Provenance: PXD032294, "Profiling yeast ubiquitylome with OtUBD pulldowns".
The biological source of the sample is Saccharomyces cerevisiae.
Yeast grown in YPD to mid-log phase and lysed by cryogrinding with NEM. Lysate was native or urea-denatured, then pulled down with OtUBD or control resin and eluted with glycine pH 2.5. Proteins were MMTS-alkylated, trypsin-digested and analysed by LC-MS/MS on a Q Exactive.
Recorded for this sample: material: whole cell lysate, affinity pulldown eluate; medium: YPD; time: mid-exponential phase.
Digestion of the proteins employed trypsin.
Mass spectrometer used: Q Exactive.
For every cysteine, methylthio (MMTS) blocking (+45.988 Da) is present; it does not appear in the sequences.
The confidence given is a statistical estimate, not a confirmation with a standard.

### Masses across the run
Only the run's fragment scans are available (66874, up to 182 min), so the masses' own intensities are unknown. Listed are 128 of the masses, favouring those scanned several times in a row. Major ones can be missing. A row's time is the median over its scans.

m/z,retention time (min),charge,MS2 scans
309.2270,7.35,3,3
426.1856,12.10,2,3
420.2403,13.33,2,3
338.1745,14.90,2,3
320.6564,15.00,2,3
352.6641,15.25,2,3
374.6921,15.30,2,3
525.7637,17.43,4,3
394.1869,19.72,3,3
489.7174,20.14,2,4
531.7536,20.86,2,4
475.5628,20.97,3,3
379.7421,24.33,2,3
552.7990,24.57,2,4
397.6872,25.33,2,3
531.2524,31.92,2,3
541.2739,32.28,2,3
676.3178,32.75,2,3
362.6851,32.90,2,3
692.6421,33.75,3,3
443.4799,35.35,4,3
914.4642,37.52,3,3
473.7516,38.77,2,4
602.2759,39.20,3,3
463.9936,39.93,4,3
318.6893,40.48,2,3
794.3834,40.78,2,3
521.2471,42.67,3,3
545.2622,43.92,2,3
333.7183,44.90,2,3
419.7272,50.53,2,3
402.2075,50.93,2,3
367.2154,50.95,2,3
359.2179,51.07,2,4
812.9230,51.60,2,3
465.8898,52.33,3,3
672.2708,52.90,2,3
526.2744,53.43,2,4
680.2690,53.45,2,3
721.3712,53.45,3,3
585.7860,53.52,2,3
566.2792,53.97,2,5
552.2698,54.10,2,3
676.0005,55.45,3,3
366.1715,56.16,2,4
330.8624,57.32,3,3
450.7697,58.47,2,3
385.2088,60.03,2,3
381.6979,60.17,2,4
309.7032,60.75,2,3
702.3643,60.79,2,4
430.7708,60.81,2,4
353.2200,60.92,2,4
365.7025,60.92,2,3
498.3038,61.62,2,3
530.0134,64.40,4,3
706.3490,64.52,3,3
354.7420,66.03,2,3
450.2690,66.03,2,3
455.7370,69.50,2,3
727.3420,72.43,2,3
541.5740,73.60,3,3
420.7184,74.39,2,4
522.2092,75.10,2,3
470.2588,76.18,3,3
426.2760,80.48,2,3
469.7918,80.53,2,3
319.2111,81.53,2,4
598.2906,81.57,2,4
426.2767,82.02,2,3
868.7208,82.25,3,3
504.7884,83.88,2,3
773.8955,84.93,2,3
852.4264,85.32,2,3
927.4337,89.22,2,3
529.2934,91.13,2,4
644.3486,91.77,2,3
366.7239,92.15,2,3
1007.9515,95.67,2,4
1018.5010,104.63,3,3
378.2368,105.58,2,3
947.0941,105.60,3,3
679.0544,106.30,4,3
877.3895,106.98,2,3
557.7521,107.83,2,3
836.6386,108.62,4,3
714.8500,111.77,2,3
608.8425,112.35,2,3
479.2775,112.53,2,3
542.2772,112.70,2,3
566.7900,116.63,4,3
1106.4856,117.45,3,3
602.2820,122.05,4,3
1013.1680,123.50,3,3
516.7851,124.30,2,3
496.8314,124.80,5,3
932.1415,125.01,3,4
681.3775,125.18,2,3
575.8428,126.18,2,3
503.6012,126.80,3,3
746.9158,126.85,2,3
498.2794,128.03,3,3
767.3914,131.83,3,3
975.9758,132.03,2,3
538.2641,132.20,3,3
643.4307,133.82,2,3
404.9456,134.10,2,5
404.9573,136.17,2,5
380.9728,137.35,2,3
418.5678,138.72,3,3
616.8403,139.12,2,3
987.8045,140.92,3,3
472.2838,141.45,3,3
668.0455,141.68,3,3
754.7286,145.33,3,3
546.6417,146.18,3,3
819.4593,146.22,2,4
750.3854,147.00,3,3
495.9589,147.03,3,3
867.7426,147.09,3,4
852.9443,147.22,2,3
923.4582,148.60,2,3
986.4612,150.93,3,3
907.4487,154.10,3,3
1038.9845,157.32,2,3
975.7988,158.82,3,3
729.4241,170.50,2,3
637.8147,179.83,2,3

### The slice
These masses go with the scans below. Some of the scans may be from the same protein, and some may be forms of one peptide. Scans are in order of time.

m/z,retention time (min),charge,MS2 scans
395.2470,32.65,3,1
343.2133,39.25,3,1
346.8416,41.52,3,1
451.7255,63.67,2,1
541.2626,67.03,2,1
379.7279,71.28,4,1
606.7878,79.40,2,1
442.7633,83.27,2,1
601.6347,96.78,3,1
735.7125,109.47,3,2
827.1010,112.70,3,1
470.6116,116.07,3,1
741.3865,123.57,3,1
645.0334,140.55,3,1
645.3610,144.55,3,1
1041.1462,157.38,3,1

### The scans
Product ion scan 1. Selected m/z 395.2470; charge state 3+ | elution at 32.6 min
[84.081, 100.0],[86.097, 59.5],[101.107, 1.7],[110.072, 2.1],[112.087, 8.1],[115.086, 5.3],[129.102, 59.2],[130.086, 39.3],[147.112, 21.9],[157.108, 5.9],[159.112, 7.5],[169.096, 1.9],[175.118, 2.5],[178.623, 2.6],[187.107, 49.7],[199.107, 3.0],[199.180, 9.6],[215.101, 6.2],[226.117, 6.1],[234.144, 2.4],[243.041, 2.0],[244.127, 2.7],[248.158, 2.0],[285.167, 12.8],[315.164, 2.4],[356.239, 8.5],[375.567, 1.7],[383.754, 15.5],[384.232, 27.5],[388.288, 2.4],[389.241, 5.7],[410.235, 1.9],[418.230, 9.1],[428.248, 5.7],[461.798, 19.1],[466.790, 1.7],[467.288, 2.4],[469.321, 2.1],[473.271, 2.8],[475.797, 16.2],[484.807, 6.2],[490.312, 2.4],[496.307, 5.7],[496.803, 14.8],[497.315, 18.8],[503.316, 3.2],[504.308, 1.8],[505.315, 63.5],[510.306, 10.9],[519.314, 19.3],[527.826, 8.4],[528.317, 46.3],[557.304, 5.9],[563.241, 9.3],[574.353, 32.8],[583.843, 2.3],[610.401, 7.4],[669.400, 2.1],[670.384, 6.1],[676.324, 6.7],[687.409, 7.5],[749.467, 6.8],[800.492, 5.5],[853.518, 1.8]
Putative peptide: RQVLIRPSSK
Posterior probability: 50%
Other contenders: RQVLLRPSSK - 50%
I/L variants: identical fragment masses.
Protein: Small ribosomal subunit protein uS8A (RPS22A, P0C0W1) (or a close relative)
Fragment ions, assuming the first:
84.081,immonium K-NH3
505.315,y9-H2O^2+
86.097,immonium L/I
129.102,y1-H2O
130.086,y1-NH3
384.232,b3
147.112,y1
519.314,b9^2+
497.315,b4
475.797,b8^2+
383.754,b6^2+
285.167,b2
510.306,b9-H2O^2+
418.230,y4
356.239,a3
112.087,immonium R-NH3
687.409,y6
610.401,b5
749.467,b6-NH3
670.384,y6-NH3
557.304,y5-NH3
389.241,p-H2O^3+
800.492,y7
234.144,y2
467.288,b8-NH3^2+
669.400,y6-H2O
469.321,a4
101.107,immonium K
466.790,b8-H2O^2+

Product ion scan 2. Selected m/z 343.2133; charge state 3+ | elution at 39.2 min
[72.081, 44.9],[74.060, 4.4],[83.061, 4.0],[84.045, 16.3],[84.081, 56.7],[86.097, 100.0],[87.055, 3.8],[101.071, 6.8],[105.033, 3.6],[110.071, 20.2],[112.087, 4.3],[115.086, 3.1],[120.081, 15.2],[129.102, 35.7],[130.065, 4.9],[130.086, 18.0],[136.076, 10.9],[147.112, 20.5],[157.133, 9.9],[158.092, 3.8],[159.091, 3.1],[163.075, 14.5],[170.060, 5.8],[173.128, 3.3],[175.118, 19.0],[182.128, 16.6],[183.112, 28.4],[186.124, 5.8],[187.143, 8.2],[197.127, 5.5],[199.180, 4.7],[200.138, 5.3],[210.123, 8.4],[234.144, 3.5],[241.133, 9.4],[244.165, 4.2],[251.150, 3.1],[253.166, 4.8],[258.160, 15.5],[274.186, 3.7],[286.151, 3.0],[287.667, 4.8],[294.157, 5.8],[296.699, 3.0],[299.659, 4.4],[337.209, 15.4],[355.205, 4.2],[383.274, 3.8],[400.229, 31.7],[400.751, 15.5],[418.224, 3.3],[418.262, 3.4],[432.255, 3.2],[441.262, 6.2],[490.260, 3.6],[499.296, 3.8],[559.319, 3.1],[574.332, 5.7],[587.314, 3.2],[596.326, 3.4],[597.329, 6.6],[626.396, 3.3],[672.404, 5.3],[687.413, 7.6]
Putative peptide: QVLIRPSSK
Posterior probability: 50%
Other contenders: QVLLRPSSK - 50%
I/L variants: identical fragment masses.
Protein: Small ribosomal subunit protein uS8A (RPS22A, P0C0W1) (or a close relative)
Fragment ions, assuming the first:
86.097,immonium L/I
84.081,immonium K-NH3
72.081,immonium V
129.102,y1-H2O
147.112,y1
130.086,y1-NH3
84.045,immonium Q-NH3
400.751,y7^2+
337.209,p-H2O^3+
210.123,b2-H2O
687.413,y6
101.071,a1
441.262,b8^2+
574.332,y5
200.138,a2
287.667,y5^2+
74.060,y1^2+
112.087,immonium R-NH3
383.274,int(LIR)
234.144,y2
418.224,y4
432.255,b8-H2O^2+
296.699,b5-H2O^2+

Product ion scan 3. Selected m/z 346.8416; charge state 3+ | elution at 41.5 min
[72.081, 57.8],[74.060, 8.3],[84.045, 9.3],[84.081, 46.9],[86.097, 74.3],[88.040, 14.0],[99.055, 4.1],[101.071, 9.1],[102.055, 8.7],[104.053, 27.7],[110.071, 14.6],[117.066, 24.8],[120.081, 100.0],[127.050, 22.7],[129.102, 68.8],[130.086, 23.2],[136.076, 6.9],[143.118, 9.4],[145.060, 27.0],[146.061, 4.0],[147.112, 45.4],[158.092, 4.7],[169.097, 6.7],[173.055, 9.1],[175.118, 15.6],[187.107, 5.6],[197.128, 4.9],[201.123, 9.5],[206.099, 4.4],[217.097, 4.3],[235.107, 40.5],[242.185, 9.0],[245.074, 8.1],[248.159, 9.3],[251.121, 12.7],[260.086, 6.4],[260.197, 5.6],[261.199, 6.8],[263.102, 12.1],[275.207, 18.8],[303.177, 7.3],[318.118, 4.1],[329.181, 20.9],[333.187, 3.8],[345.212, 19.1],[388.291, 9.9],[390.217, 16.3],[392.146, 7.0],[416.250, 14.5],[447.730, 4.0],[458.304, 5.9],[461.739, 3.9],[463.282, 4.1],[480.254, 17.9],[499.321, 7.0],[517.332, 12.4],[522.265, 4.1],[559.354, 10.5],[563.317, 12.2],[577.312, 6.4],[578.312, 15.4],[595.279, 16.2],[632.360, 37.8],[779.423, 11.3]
Putative peptide: SGDFDEIKK
Posterior probability: 99%
Other contenders: none
Protein: Replication factor C subunit 2 (RFC2, P40348)
Fragment ions:
120.081,immonium F
86.097,immonium L/I
129.102,y1-H2O
84.081,immonium K-NH3
147.112,y1
235.107,int(DF-CO)
632.360,y5
145.060,b2
117.066,a2
130.086,y1-NH3
127.050,b2-H2O
275.207,y2
390.217,y6^2+
88.040,immonium D
517.332,y4
263.102,int(DF)
779.423,y6
388.291,y3
84.045,immonium E-H2O
173.055,int(GD)
242.185,int(IK)
102.055,immonium E
74.060,y1^2+
245.074,int(DE)
392.146,int(FDE)
499.321,y4-H2O
260.086,b3
447.730,y7^2+

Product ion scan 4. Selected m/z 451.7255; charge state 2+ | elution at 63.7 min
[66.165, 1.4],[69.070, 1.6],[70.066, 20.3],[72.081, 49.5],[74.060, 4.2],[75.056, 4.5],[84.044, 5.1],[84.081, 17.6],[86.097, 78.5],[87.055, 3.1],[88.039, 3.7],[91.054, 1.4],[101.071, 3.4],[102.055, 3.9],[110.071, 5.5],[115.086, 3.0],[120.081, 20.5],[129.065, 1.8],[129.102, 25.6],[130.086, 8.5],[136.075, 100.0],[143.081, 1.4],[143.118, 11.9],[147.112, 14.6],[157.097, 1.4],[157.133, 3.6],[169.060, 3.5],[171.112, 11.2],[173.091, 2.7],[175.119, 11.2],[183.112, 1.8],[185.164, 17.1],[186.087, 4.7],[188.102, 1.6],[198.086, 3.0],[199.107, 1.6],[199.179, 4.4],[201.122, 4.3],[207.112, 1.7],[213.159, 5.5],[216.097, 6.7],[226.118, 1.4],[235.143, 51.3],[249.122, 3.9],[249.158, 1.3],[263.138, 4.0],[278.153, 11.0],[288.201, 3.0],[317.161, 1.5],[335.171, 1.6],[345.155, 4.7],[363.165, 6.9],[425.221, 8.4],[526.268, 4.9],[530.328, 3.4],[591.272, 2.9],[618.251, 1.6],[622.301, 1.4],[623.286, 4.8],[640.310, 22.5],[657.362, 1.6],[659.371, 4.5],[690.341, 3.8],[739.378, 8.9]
Putative peptide: YVNTFMK
Posterior probability: 99%
Other contenders: none
Protein: Replication factor C subunit 2 (RFC2, P40348)
Fragment ions:
136.075,immonium Y
235.143,a2
72.081,immonium V
129.102,y1-H2O
640.310,y5
120.081,immonium F
84.081,immonium K-NH3
147.112,y1
278.153,y2
739.378,y6
130.086,y1-NH3
425.221,y3
363.165,int(NTF)
216.097,int(NT)
526.268,y4
623.286,y5-NH3
345.155,int(NTF-H2O)
74.060,immonium T
263.138,b2
249.122,int(TF)
87.055,immonium N
198.086,int(NT-H2O)
188.102,int(NT-CO)
622.301,y5-H2O

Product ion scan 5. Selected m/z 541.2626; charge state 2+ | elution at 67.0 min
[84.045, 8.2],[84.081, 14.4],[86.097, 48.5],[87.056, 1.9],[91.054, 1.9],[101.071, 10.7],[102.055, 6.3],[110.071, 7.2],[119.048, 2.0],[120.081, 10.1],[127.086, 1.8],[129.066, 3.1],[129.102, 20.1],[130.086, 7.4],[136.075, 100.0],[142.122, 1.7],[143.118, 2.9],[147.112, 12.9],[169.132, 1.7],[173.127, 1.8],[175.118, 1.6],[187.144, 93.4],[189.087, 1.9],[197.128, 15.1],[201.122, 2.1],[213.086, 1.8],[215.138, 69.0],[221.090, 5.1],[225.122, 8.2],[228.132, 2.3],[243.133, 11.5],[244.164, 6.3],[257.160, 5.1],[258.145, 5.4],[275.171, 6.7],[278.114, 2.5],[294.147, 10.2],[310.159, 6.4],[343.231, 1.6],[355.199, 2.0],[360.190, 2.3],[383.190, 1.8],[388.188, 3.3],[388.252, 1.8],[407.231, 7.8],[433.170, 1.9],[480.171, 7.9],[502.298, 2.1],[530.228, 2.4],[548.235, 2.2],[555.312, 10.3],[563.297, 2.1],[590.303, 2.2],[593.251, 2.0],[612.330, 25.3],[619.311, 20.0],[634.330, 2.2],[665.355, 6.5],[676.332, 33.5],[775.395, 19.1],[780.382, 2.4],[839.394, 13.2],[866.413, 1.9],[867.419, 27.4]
Putative peptide: ELYGPDLM[+15.9949]K
Posterior probability: 90%
Other contenders: none
Protein: Replication factor C subunit 2 (RFC2, P40348)
Fragment ions:
136.075,immonium Y
215.138,a2
86.097,immonium L/I
676.332,y6
612.330,y6-CH4SO
129.102,y1-H2O
619.311,y5
775.395,y7-CH4SO
84.081,immonium K-NH3
839.394,y7
147.112,y1
243.133,b2
555.312,y5-CH4SO
294.147,y2
84.045,immonium E-H2O
225.122,b2-H2O
407.231,y3
130.086,y1-NH3
310.159,y5^2+
102.055,a1
221.090,int(YG)
388.188,b3-H2O
433.170,int(YGPD)
383.190,int(GPDL)
213.086,int(PD)
343.231,y3-CH4SO

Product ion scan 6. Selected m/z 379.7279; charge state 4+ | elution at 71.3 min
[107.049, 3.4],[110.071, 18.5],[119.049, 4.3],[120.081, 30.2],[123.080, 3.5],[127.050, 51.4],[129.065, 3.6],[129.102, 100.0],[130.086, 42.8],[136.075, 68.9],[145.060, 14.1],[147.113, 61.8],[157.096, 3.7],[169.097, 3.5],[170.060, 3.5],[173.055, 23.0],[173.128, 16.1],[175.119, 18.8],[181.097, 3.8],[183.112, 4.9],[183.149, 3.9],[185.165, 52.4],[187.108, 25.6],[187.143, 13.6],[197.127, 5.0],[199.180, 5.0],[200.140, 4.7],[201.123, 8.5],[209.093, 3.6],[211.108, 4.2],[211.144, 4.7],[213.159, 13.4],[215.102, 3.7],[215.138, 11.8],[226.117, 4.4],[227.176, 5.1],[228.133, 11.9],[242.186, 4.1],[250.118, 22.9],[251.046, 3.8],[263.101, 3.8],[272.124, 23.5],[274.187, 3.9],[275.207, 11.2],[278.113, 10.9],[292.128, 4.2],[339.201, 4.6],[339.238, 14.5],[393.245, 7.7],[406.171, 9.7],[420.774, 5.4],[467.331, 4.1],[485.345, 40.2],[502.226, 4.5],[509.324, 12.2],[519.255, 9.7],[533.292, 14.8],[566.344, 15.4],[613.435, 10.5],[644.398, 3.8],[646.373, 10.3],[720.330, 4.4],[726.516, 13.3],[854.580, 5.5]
Putative peptide: GDVINYQIKPLKK
Posterior probability: 99%
Other contenders: none
Protein: Oxysterol-binding protein homolog 3 (OSH3, P38713)
Fragment ions:
129.102,y1-H2O
136.075,immonium Y
147.113,y1
130.086,y1-NH3
485.345,y4
272.124,b3
173.055,b2
566.344,y9^2+
339.238,int(IKP)
145.060,a2
726.516,y6
509.324,y8^2+
275.207,y2
613.435,y5
406.171,int(NYQ)
519.255,int(INYQ)
854.580,y7
467.331,y4-H2O

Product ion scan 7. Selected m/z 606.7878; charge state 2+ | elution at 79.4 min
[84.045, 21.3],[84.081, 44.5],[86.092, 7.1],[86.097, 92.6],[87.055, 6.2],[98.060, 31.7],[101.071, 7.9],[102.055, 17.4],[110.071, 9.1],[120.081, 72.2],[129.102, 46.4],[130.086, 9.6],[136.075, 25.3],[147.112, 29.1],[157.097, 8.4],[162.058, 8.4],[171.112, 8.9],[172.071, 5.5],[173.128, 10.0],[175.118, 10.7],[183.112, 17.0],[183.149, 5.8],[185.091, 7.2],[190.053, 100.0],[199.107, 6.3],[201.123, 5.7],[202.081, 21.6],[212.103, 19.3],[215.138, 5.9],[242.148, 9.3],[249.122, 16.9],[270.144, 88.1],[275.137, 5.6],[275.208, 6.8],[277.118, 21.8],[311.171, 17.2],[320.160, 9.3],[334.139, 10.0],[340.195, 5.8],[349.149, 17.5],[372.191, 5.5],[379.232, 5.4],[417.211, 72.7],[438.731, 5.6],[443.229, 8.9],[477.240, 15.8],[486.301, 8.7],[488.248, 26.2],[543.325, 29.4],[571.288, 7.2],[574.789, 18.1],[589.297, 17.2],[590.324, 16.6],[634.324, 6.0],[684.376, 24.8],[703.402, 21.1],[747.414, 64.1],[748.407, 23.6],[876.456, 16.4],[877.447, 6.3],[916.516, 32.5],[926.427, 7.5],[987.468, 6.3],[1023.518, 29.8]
Putative peptide: [+42.0106]-M[+15.9949]FEGFGPNKK
Posterior probability: 99%
Other contenders: none
Protein: Replication factor C subunit 2 (RFC2, P40348)
Fragment ions:
190.053,b1
120.081,immonium F
747.414,y7
129.102,y1-H2O
84.081,immonium K-NH3
1023.518,y9
543.325,y5
147.112,y1
84.045,immonium E-H2O
574.789,p-CH4SO^2+
102.055,immonium E
876.456,y8
334.139,int(FEG)
130.086,y1-NH3
486.301,y4
162.058,a1
275.208,y2
87.055,immonium N
340.195,int(PNK)
438.731,y8^2+

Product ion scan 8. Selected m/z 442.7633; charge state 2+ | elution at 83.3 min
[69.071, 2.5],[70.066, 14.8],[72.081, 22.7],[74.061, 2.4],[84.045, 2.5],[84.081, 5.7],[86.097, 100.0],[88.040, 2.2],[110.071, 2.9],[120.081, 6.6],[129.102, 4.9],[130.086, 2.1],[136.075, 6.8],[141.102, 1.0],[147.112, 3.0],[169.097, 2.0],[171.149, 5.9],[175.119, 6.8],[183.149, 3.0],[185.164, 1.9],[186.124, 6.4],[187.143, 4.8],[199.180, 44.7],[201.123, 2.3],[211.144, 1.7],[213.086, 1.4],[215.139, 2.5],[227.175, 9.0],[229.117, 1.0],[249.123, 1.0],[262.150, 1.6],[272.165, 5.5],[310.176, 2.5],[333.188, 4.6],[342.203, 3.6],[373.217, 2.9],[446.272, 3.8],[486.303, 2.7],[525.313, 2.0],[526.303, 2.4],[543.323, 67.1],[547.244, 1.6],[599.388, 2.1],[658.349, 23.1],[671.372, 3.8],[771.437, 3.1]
Putative peptide: IIDPLASR
Posterior probability: 99%
Other contenders: none
Protein: Replication factor C subunit 2 (RFC2, P40348)
Fragment ions:
86.097,immonium L/I
543.323,y5
199.180,a2
658.349,y6
70.066,immonium P
227.175,b2
175.119,y1
272.165,y5^2+
333.188,y3
446.272,y4
342.203,b3
771.437,y7
183.149,int(PL-CO)
201.123,int(ID-CO)
88.040,immonium D
525.313,y5-H2O
211.144,int(PL)
262.150,y2
213.086,int(DP)
229.117,int(ID)

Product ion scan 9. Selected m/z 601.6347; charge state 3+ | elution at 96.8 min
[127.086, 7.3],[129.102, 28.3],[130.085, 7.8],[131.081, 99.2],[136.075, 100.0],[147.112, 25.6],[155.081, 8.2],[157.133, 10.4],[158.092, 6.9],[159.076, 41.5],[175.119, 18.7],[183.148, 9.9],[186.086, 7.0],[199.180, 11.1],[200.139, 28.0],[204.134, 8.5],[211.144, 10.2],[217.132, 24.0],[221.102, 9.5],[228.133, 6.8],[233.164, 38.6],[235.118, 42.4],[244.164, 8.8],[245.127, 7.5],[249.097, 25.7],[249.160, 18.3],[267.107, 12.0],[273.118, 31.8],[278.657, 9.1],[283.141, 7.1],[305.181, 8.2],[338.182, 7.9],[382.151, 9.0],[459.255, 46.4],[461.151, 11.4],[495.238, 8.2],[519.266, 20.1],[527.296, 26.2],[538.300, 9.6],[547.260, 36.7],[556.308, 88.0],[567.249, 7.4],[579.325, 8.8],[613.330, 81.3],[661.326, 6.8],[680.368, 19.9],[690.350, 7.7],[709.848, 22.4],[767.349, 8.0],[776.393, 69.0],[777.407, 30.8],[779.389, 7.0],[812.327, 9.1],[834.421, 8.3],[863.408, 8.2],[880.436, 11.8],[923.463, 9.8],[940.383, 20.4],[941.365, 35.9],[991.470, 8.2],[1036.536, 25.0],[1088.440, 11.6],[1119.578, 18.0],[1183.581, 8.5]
Putative peptide: SANLPHM[+15.9949]LFYGPPGTGK
Posterior probability: 99%
Other contenders: none
Protein: Replication factor C subunit 2 (RFC2, P40348)
Fragment ions:
136.075,immonium Y
131.081,a2
556.308,y6
613.330,y7
776.393,y8
459.255,y5
235.118,int(PH)
159.076,b2
273.118,b3
129.102,y1-H2O
200.139,int(NL-CO)
147.112,y1
1036.536,y10
1119.578,y11-CH4SO
880.436,b8
211.144,int(LP)
183.148,int(LP-CO)
923.463,y9
538.300,y6-H2O
278.657,y6^2+
382.151,int(PHM[+15.9949])
204.134,y2
1183.581,y11
495.238,int(LPHM[+15.9949])
155.081,int(GP)
305.181,y3
863.408,b8-NH3
767.349,b7
130.085,y1-NH3
245.127,a3
127.086,int(GP-CO)
186.086,int(AN)
158.092,int(AN-CO)
228.133,int(NL)

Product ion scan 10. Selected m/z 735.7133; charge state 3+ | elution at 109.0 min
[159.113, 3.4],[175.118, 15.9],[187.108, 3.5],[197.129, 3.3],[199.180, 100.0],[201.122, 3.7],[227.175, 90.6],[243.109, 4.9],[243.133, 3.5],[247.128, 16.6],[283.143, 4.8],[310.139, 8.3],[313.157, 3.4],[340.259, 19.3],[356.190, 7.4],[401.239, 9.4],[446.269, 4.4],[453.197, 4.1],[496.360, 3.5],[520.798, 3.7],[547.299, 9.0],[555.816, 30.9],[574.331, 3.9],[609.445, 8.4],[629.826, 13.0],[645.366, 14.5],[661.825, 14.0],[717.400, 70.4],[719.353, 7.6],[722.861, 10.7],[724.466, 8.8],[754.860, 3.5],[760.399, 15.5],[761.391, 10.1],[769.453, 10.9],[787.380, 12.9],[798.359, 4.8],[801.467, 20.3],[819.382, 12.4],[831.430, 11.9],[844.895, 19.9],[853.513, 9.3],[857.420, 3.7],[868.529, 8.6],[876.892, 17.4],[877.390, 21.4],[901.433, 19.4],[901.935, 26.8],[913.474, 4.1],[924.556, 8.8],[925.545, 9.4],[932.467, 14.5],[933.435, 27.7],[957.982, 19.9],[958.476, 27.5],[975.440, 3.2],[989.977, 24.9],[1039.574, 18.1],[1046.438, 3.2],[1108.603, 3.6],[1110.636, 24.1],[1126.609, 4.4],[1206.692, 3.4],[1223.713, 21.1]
Putative peptide: IIILDEADSM[+15.9949]TADAQSALRR
Posterior probability: 90%
Other contenders: none
Protein: Replication factor C subunit 2 (RFC2, P40348)
Fragment ions:
199.180,a2
227.175,b2
933.435,y17^2+
958.476,y18-CH4SO^2+ isotope
901.935,y17-CH4SO^2+ isotope
989.977,y18^2+
877.390,y16^2+ isotope
801.467,y7
844.895,y16-CH4SO^2+
957.982,y18-CH4SO^2+
901.433,y17-CH4SO^2+
340.259,b3
876.892,y16^2+
175.118,y1
661.825,y12^2+
629.826,y12-CH4SO^2+
787.380,y15-CH4SO^2+
819.382,y15^2+
722.861,y14-CH4SO^2+
401.239,y7^2+
754.860,y14^2+

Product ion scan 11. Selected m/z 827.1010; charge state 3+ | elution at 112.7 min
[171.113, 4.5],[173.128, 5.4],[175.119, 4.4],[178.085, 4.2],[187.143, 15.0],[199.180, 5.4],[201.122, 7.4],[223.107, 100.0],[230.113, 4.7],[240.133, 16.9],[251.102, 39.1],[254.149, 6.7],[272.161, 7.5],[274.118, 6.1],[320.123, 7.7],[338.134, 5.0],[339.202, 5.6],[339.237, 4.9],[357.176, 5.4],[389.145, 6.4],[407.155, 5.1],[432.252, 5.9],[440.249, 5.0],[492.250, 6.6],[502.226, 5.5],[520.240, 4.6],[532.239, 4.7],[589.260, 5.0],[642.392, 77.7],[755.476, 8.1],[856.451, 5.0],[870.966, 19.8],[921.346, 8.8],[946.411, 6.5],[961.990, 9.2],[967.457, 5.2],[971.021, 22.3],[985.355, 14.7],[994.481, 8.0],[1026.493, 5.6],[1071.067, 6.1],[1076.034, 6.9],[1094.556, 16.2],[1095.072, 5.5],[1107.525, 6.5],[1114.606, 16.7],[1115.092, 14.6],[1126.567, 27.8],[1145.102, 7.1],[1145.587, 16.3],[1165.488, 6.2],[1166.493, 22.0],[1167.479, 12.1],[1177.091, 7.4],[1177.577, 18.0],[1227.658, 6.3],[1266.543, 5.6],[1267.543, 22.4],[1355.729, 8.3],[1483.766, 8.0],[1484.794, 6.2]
Putative peptide: SYSSLSISGIQQQSQEIPLREK via the M+1 peak
Posterior probability: 90%
Other contenders: none
Protein: Oxysterol-binding protein homolog 3 (OSH3, P38713)
Fragment ions:
223.107,a2
642.392,y5
251.102,b2
971.021,y17^2+
870.966,y15^2+
1114.606,y20^2+
1355.729,y11
755.476,y6
1483.766,y12
320.123,b3-H2O
201.122,int(SL)
1227.658,y10
1071.067,y19^2+
432.252,y3
173.128,int(SL-CO)
407.155,b4-H2O
338.134,b3
520.240,b5-H2O
171.113,int(GI)

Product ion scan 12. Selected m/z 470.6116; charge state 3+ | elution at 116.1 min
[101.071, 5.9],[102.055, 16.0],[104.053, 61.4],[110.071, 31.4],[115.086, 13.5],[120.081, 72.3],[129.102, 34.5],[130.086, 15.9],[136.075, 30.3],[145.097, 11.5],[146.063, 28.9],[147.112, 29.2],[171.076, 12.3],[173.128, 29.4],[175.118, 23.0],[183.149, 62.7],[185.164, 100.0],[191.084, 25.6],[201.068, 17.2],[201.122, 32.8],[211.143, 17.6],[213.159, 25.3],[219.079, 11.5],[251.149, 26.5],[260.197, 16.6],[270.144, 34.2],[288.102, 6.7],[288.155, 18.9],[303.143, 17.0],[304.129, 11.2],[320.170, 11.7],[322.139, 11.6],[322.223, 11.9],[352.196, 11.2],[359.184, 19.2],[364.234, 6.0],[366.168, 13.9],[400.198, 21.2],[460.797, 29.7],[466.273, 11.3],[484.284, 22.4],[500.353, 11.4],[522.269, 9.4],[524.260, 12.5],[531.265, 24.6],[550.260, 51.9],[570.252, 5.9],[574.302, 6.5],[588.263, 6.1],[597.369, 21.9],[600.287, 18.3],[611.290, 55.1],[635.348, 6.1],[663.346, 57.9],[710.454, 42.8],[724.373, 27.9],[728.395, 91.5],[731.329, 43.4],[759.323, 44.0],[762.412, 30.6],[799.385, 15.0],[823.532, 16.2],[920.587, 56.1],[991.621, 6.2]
Putative peptide: MSSLAPIILHTVK
Posterior probability: 99%
Other contenders: none
Protein: AP-3 complex subunit beta (APL6, P46682)
Fragment ions:
104.053,immonium M
920.587,y8
710.454,y6
129.102,y1-H2O
270.144,int(SSL-H2O)
110.071,immonium H
460.797,y8^2+
147.112,y1
191.084,a2
484.284,y4
597.369,y5
288.155,int(SSL)
201.068,b2-H2O
823.532,y7
130.086,y1-NH3
219.079,b2
466.273,y4-H2O
352.196,int(LHT)
288.102,b3-H2O
991.621,y9
364.234,int(ILH)

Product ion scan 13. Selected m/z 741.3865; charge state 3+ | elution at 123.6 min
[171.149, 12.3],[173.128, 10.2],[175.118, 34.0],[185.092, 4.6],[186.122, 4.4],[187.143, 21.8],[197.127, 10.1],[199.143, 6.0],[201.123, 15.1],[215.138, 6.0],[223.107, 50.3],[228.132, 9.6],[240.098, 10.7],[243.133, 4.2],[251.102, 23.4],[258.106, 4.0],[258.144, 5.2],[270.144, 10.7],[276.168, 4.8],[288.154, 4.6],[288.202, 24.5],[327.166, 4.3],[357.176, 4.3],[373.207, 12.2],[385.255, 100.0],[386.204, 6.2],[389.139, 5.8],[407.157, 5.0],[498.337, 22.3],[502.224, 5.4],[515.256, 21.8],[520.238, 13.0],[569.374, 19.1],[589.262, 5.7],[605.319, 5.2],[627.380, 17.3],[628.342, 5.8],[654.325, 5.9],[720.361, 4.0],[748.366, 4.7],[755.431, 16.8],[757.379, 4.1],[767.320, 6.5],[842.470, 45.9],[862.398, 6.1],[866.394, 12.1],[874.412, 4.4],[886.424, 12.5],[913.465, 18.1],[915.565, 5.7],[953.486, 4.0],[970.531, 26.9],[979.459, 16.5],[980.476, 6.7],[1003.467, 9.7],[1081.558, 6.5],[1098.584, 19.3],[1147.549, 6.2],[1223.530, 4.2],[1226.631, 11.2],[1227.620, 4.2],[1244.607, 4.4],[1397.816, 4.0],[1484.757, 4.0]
Putative peptide: SYSSLSISGIQQQSQEIPLR via the M+1 peak
Posterior probability: 98%
Other contenders: none
Protein: Oxysterol-binding protein homolog 3 (OSH3, P38713)
Fragment ions:
385.255,y3
223.107,a2
842.470,y7
175.118,y1
970.531,y8
288.202,y2
251.102,b2
498.337,y4
1098.584,y9
627.380,y5
755.431,y6
201.123,int(SL)
520.238,b5-H2O
240.098,int(QE-H2O)
270.144,int(SSL-H2O)
173.128,int(SL-CO)
1081.558,y9-NH3
386.204,int(SGIQ)
215.138,int(EI-CO)
258.144,int(ISG)
407.157,b4-H2O
288.154,int(SSL)
243.133,int(EI)
720.361,b7-H2O
258.106,int(QE)

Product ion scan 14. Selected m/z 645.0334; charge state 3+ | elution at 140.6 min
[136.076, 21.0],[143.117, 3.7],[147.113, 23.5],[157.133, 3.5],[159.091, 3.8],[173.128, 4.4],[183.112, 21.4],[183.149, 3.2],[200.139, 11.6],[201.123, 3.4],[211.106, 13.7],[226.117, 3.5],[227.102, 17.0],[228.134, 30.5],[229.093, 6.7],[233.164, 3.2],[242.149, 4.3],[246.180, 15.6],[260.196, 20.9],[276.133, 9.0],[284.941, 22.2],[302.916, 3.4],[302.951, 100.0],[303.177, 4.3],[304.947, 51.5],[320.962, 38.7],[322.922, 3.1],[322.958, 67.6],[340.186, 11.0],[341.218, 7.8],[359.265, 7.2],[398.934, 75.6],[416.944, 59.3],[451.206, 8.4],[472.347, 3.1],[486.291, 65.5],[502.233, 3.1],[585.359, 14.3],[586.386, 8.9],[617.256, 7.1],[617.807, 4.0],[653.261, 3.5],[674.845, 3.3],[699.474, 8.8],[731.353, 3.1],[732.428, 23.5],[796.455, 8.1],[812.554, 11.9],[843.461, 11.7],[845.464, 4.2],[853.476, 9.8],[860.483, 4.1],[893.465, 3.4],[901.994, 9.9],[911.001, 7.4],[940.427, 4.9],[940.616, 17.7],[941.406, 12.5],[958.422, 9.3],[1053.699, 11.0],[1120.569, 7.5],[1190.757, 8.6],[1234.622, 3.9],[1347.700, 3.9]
Putative peptide: LNNGTNEHIQLLNLLVK
Posterior probability: 99%
Other contenders: none
Protein: Replication factor C subunit 2 (RFC2, P40348)
Fragment ions:
228.134,b2
147.113,y1
940.616,y8
246.180,y2
211.106,b2-NH3
812.554,y7
200.139,a2
1053.699,y9
901.994,y16-NH3^2+
853.476,y15^2+
586.386,y5
699.474,y6
1190.757,y10
796.455,y14^2+
341.218,int(LLN)
359.265,y3
617.807,b11^2+
1347.700,b12
1234.622,b11
472.347,y4

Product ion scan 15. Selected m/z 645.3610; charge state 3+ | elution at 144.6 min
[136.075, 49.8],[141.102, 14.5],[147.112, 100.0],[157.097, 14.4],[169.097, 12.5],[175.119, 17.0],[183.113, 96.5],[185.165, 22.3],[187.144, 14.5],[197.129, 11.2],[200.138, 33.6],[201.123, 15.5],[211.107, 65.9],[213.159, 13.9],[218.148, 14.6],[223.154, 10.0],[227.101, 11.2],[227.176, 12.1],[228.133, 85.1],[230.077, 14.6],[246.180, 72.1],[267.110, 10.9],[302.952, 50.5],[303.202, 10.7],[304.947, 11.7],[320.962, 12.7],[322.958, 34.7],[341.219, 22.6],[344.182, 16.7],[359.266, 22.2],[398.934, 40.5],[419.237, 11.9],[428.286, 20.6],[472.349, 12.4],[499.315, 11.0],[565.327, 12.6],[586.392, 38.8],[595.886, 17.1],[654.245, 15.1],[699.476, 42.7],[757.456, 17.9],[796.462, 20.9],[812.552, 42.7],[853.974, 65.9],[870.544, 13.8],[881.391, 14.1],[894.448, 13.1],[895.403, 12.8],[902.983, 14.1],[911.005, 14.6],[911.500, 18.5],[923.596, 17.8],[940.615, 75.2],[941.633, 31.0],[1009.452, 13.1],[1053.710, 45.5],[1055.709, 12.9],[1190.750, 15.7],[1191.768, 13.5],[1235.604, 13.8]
Against scan 14, this peptide measures about 0.98 Da heavier. Shared peaks include that scan's y4, y5, y6, y7, y8, y9, y10 and y14^2+. Shifted by that mass, divided by the ion's charge: scan 14's b11 to 1235.604, y15^2+ to 853.974.
Putative peptide: LNN[+0.9840]GTNEHIQLLNLLVK
Posterior probability: 98%
Other contenders: none
Protein: Replication factor C subunit 2 (RFC2, P40348)
Fragment ions:
147.112,y1
228.133,b2
940.615,y8
246.180,y2
211.107,b2-NH3
853.974,y15^2+
1053.710,y9
699.476,y6
812.552,y7
586.392,y5
200.138,a2
341.219,int(LLN)
185.165,int(LV-CO)
359.266,y3
796.462,y14^2+
911.500,y16^2+ isotope
923.596,y8-NH3
595.886,y10^2+
1190.750,y10
911.005,y16^2+
230.077,int(NN[+0.9840])
213.159,int(LV)
1235.604,b11
472.349,y4
227.176,int(LL)
267.110,int(EH)

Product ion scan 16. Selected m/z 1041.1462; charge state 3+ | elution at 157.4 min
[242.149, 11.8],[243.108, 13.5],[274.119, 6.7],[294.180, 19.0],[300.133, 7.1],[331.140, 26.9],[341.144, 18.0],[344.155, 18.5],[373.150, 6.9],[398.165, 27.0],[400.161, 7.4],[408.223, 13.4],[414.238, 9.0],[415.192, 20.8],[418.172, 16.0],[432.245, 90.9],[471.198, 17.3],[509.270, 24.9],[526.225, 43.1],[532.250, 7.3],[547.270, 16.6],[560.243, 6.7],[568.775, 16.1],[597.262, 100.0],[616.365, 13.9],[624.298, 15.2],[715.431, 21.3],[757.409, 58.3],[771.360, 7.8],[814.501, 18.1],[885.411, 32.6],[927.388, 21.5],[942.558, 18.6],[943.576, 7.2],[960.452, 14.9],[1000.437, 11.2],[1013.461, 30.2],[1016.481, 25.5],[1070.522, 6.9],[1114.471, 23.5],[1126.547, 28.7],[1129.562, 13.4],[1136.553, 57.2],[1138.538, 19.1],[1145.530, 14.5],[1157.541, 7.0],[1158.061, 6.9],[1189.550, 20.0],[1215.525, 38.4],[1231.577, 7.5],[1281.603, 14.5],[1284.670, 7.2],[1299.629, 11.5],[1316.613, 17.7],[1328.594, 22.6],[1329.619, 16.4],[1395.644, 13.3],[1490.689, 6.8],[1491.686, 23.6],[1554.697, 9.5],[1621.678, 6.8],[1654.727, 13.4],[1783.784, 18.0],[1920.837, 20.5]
Putative peptide: SGWSAASVVNQLHEYYITNDNFDTNFK via the M+1 peak
Posterior probability: 75%
Other contenders: SGWSAASVVN[+0.9840]QLHEYYITNDNFDTNFK - 10%
A deamidated peptide is hard to tell from a heavier isotope of the unmodified one.
Protein: Replication factor C subunit 2 (RFC2, P40348)
Fragment ions, assuming the first:
1215.525,y10
885.411,y7
331.140,b3
509.270,y4
1491.686,y12
1114.471,y9
1328.594,y11
1920.837,y15
294.180,y2
1783.784,y14
1316.613,y22^2+
471.198,b5-H2O
418.172,b4
624.298,y5
408.223,y3
1654.727,y13
1395.644,y24^2+
1000.437,y8
771.360,y6
400.161,b4-H2O
532.250,a6
560.243,b6

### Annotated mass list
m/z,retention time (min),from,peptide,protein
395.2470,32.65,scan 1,RQVLIRPSSK (I or L uncertain),RPS22A (or a close relative)
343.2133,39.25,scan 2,QVLIRPSSK (I or L uncertain),RPS22A (or a close relative)
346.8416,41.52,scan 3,SGDFDEIKK,RFC2
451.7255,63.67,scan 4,YVNTFMK,RFC2
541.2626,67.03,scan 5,ELYGPDLM[+15.9949]K,RFC2
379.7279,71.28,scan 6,GDVINYQIKPLKK,OSH3
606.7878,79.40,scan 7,[+42.0106]-M[+15.9949]FEGFGPNKK,RFC2
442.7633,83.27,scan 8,IIDPLASR,RFC2
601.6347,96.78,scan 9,SANLPHM[+15.9949]LFYGPPGTGK,RFC2
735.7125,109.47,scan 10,IIILDEADSM[+15.9949]TADAQSALRR,RFC2
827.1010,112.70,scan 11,SYSSLSISGIQQQSQEIPLREK via the M+1 peak,OSH3
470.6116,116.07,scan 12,MSSLAPIILHTVK,APL6
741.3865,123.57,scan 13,SYSSLSISGIQQQSQEIPLR via the M+1 peak,OSH3
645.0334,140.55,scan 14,LNNGTNEHIQLLNLLVK,RFC2
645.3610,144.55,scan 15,LNN[+0.9840]GTNEHIQLLNLLVK,RFC2
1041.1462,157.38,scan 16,SGWSAASVVNQLHEYYITNDNFDTNFK via the M+1 peak (uncertain),RFC2

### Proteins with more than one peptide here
- Scans 1 and 2: 2 peptides of Small ribosomal subunit protein uS8A (RPS22A, P0C0W1). These scans cover residues 23-32 of its 130 residues. Each could also come from a close relative.
- Scans 3, 4, 5, 7, 8, 9, 10, 14, 15 and 16: 9 peptides of Replication factor C subunit 2 (RFC2, P40348). These scans cover residues 1-10, 55-71, 81-89, 136-155, 176-183, 277-319 and 333-349 of its 353 residues.
- Scans 6, 11 and 13: 3 peptides of Oxysterol-binding protein homolog 3 (OSH3, P38713). These scans cover residues 21-33 and 106-127 of its 996 residues.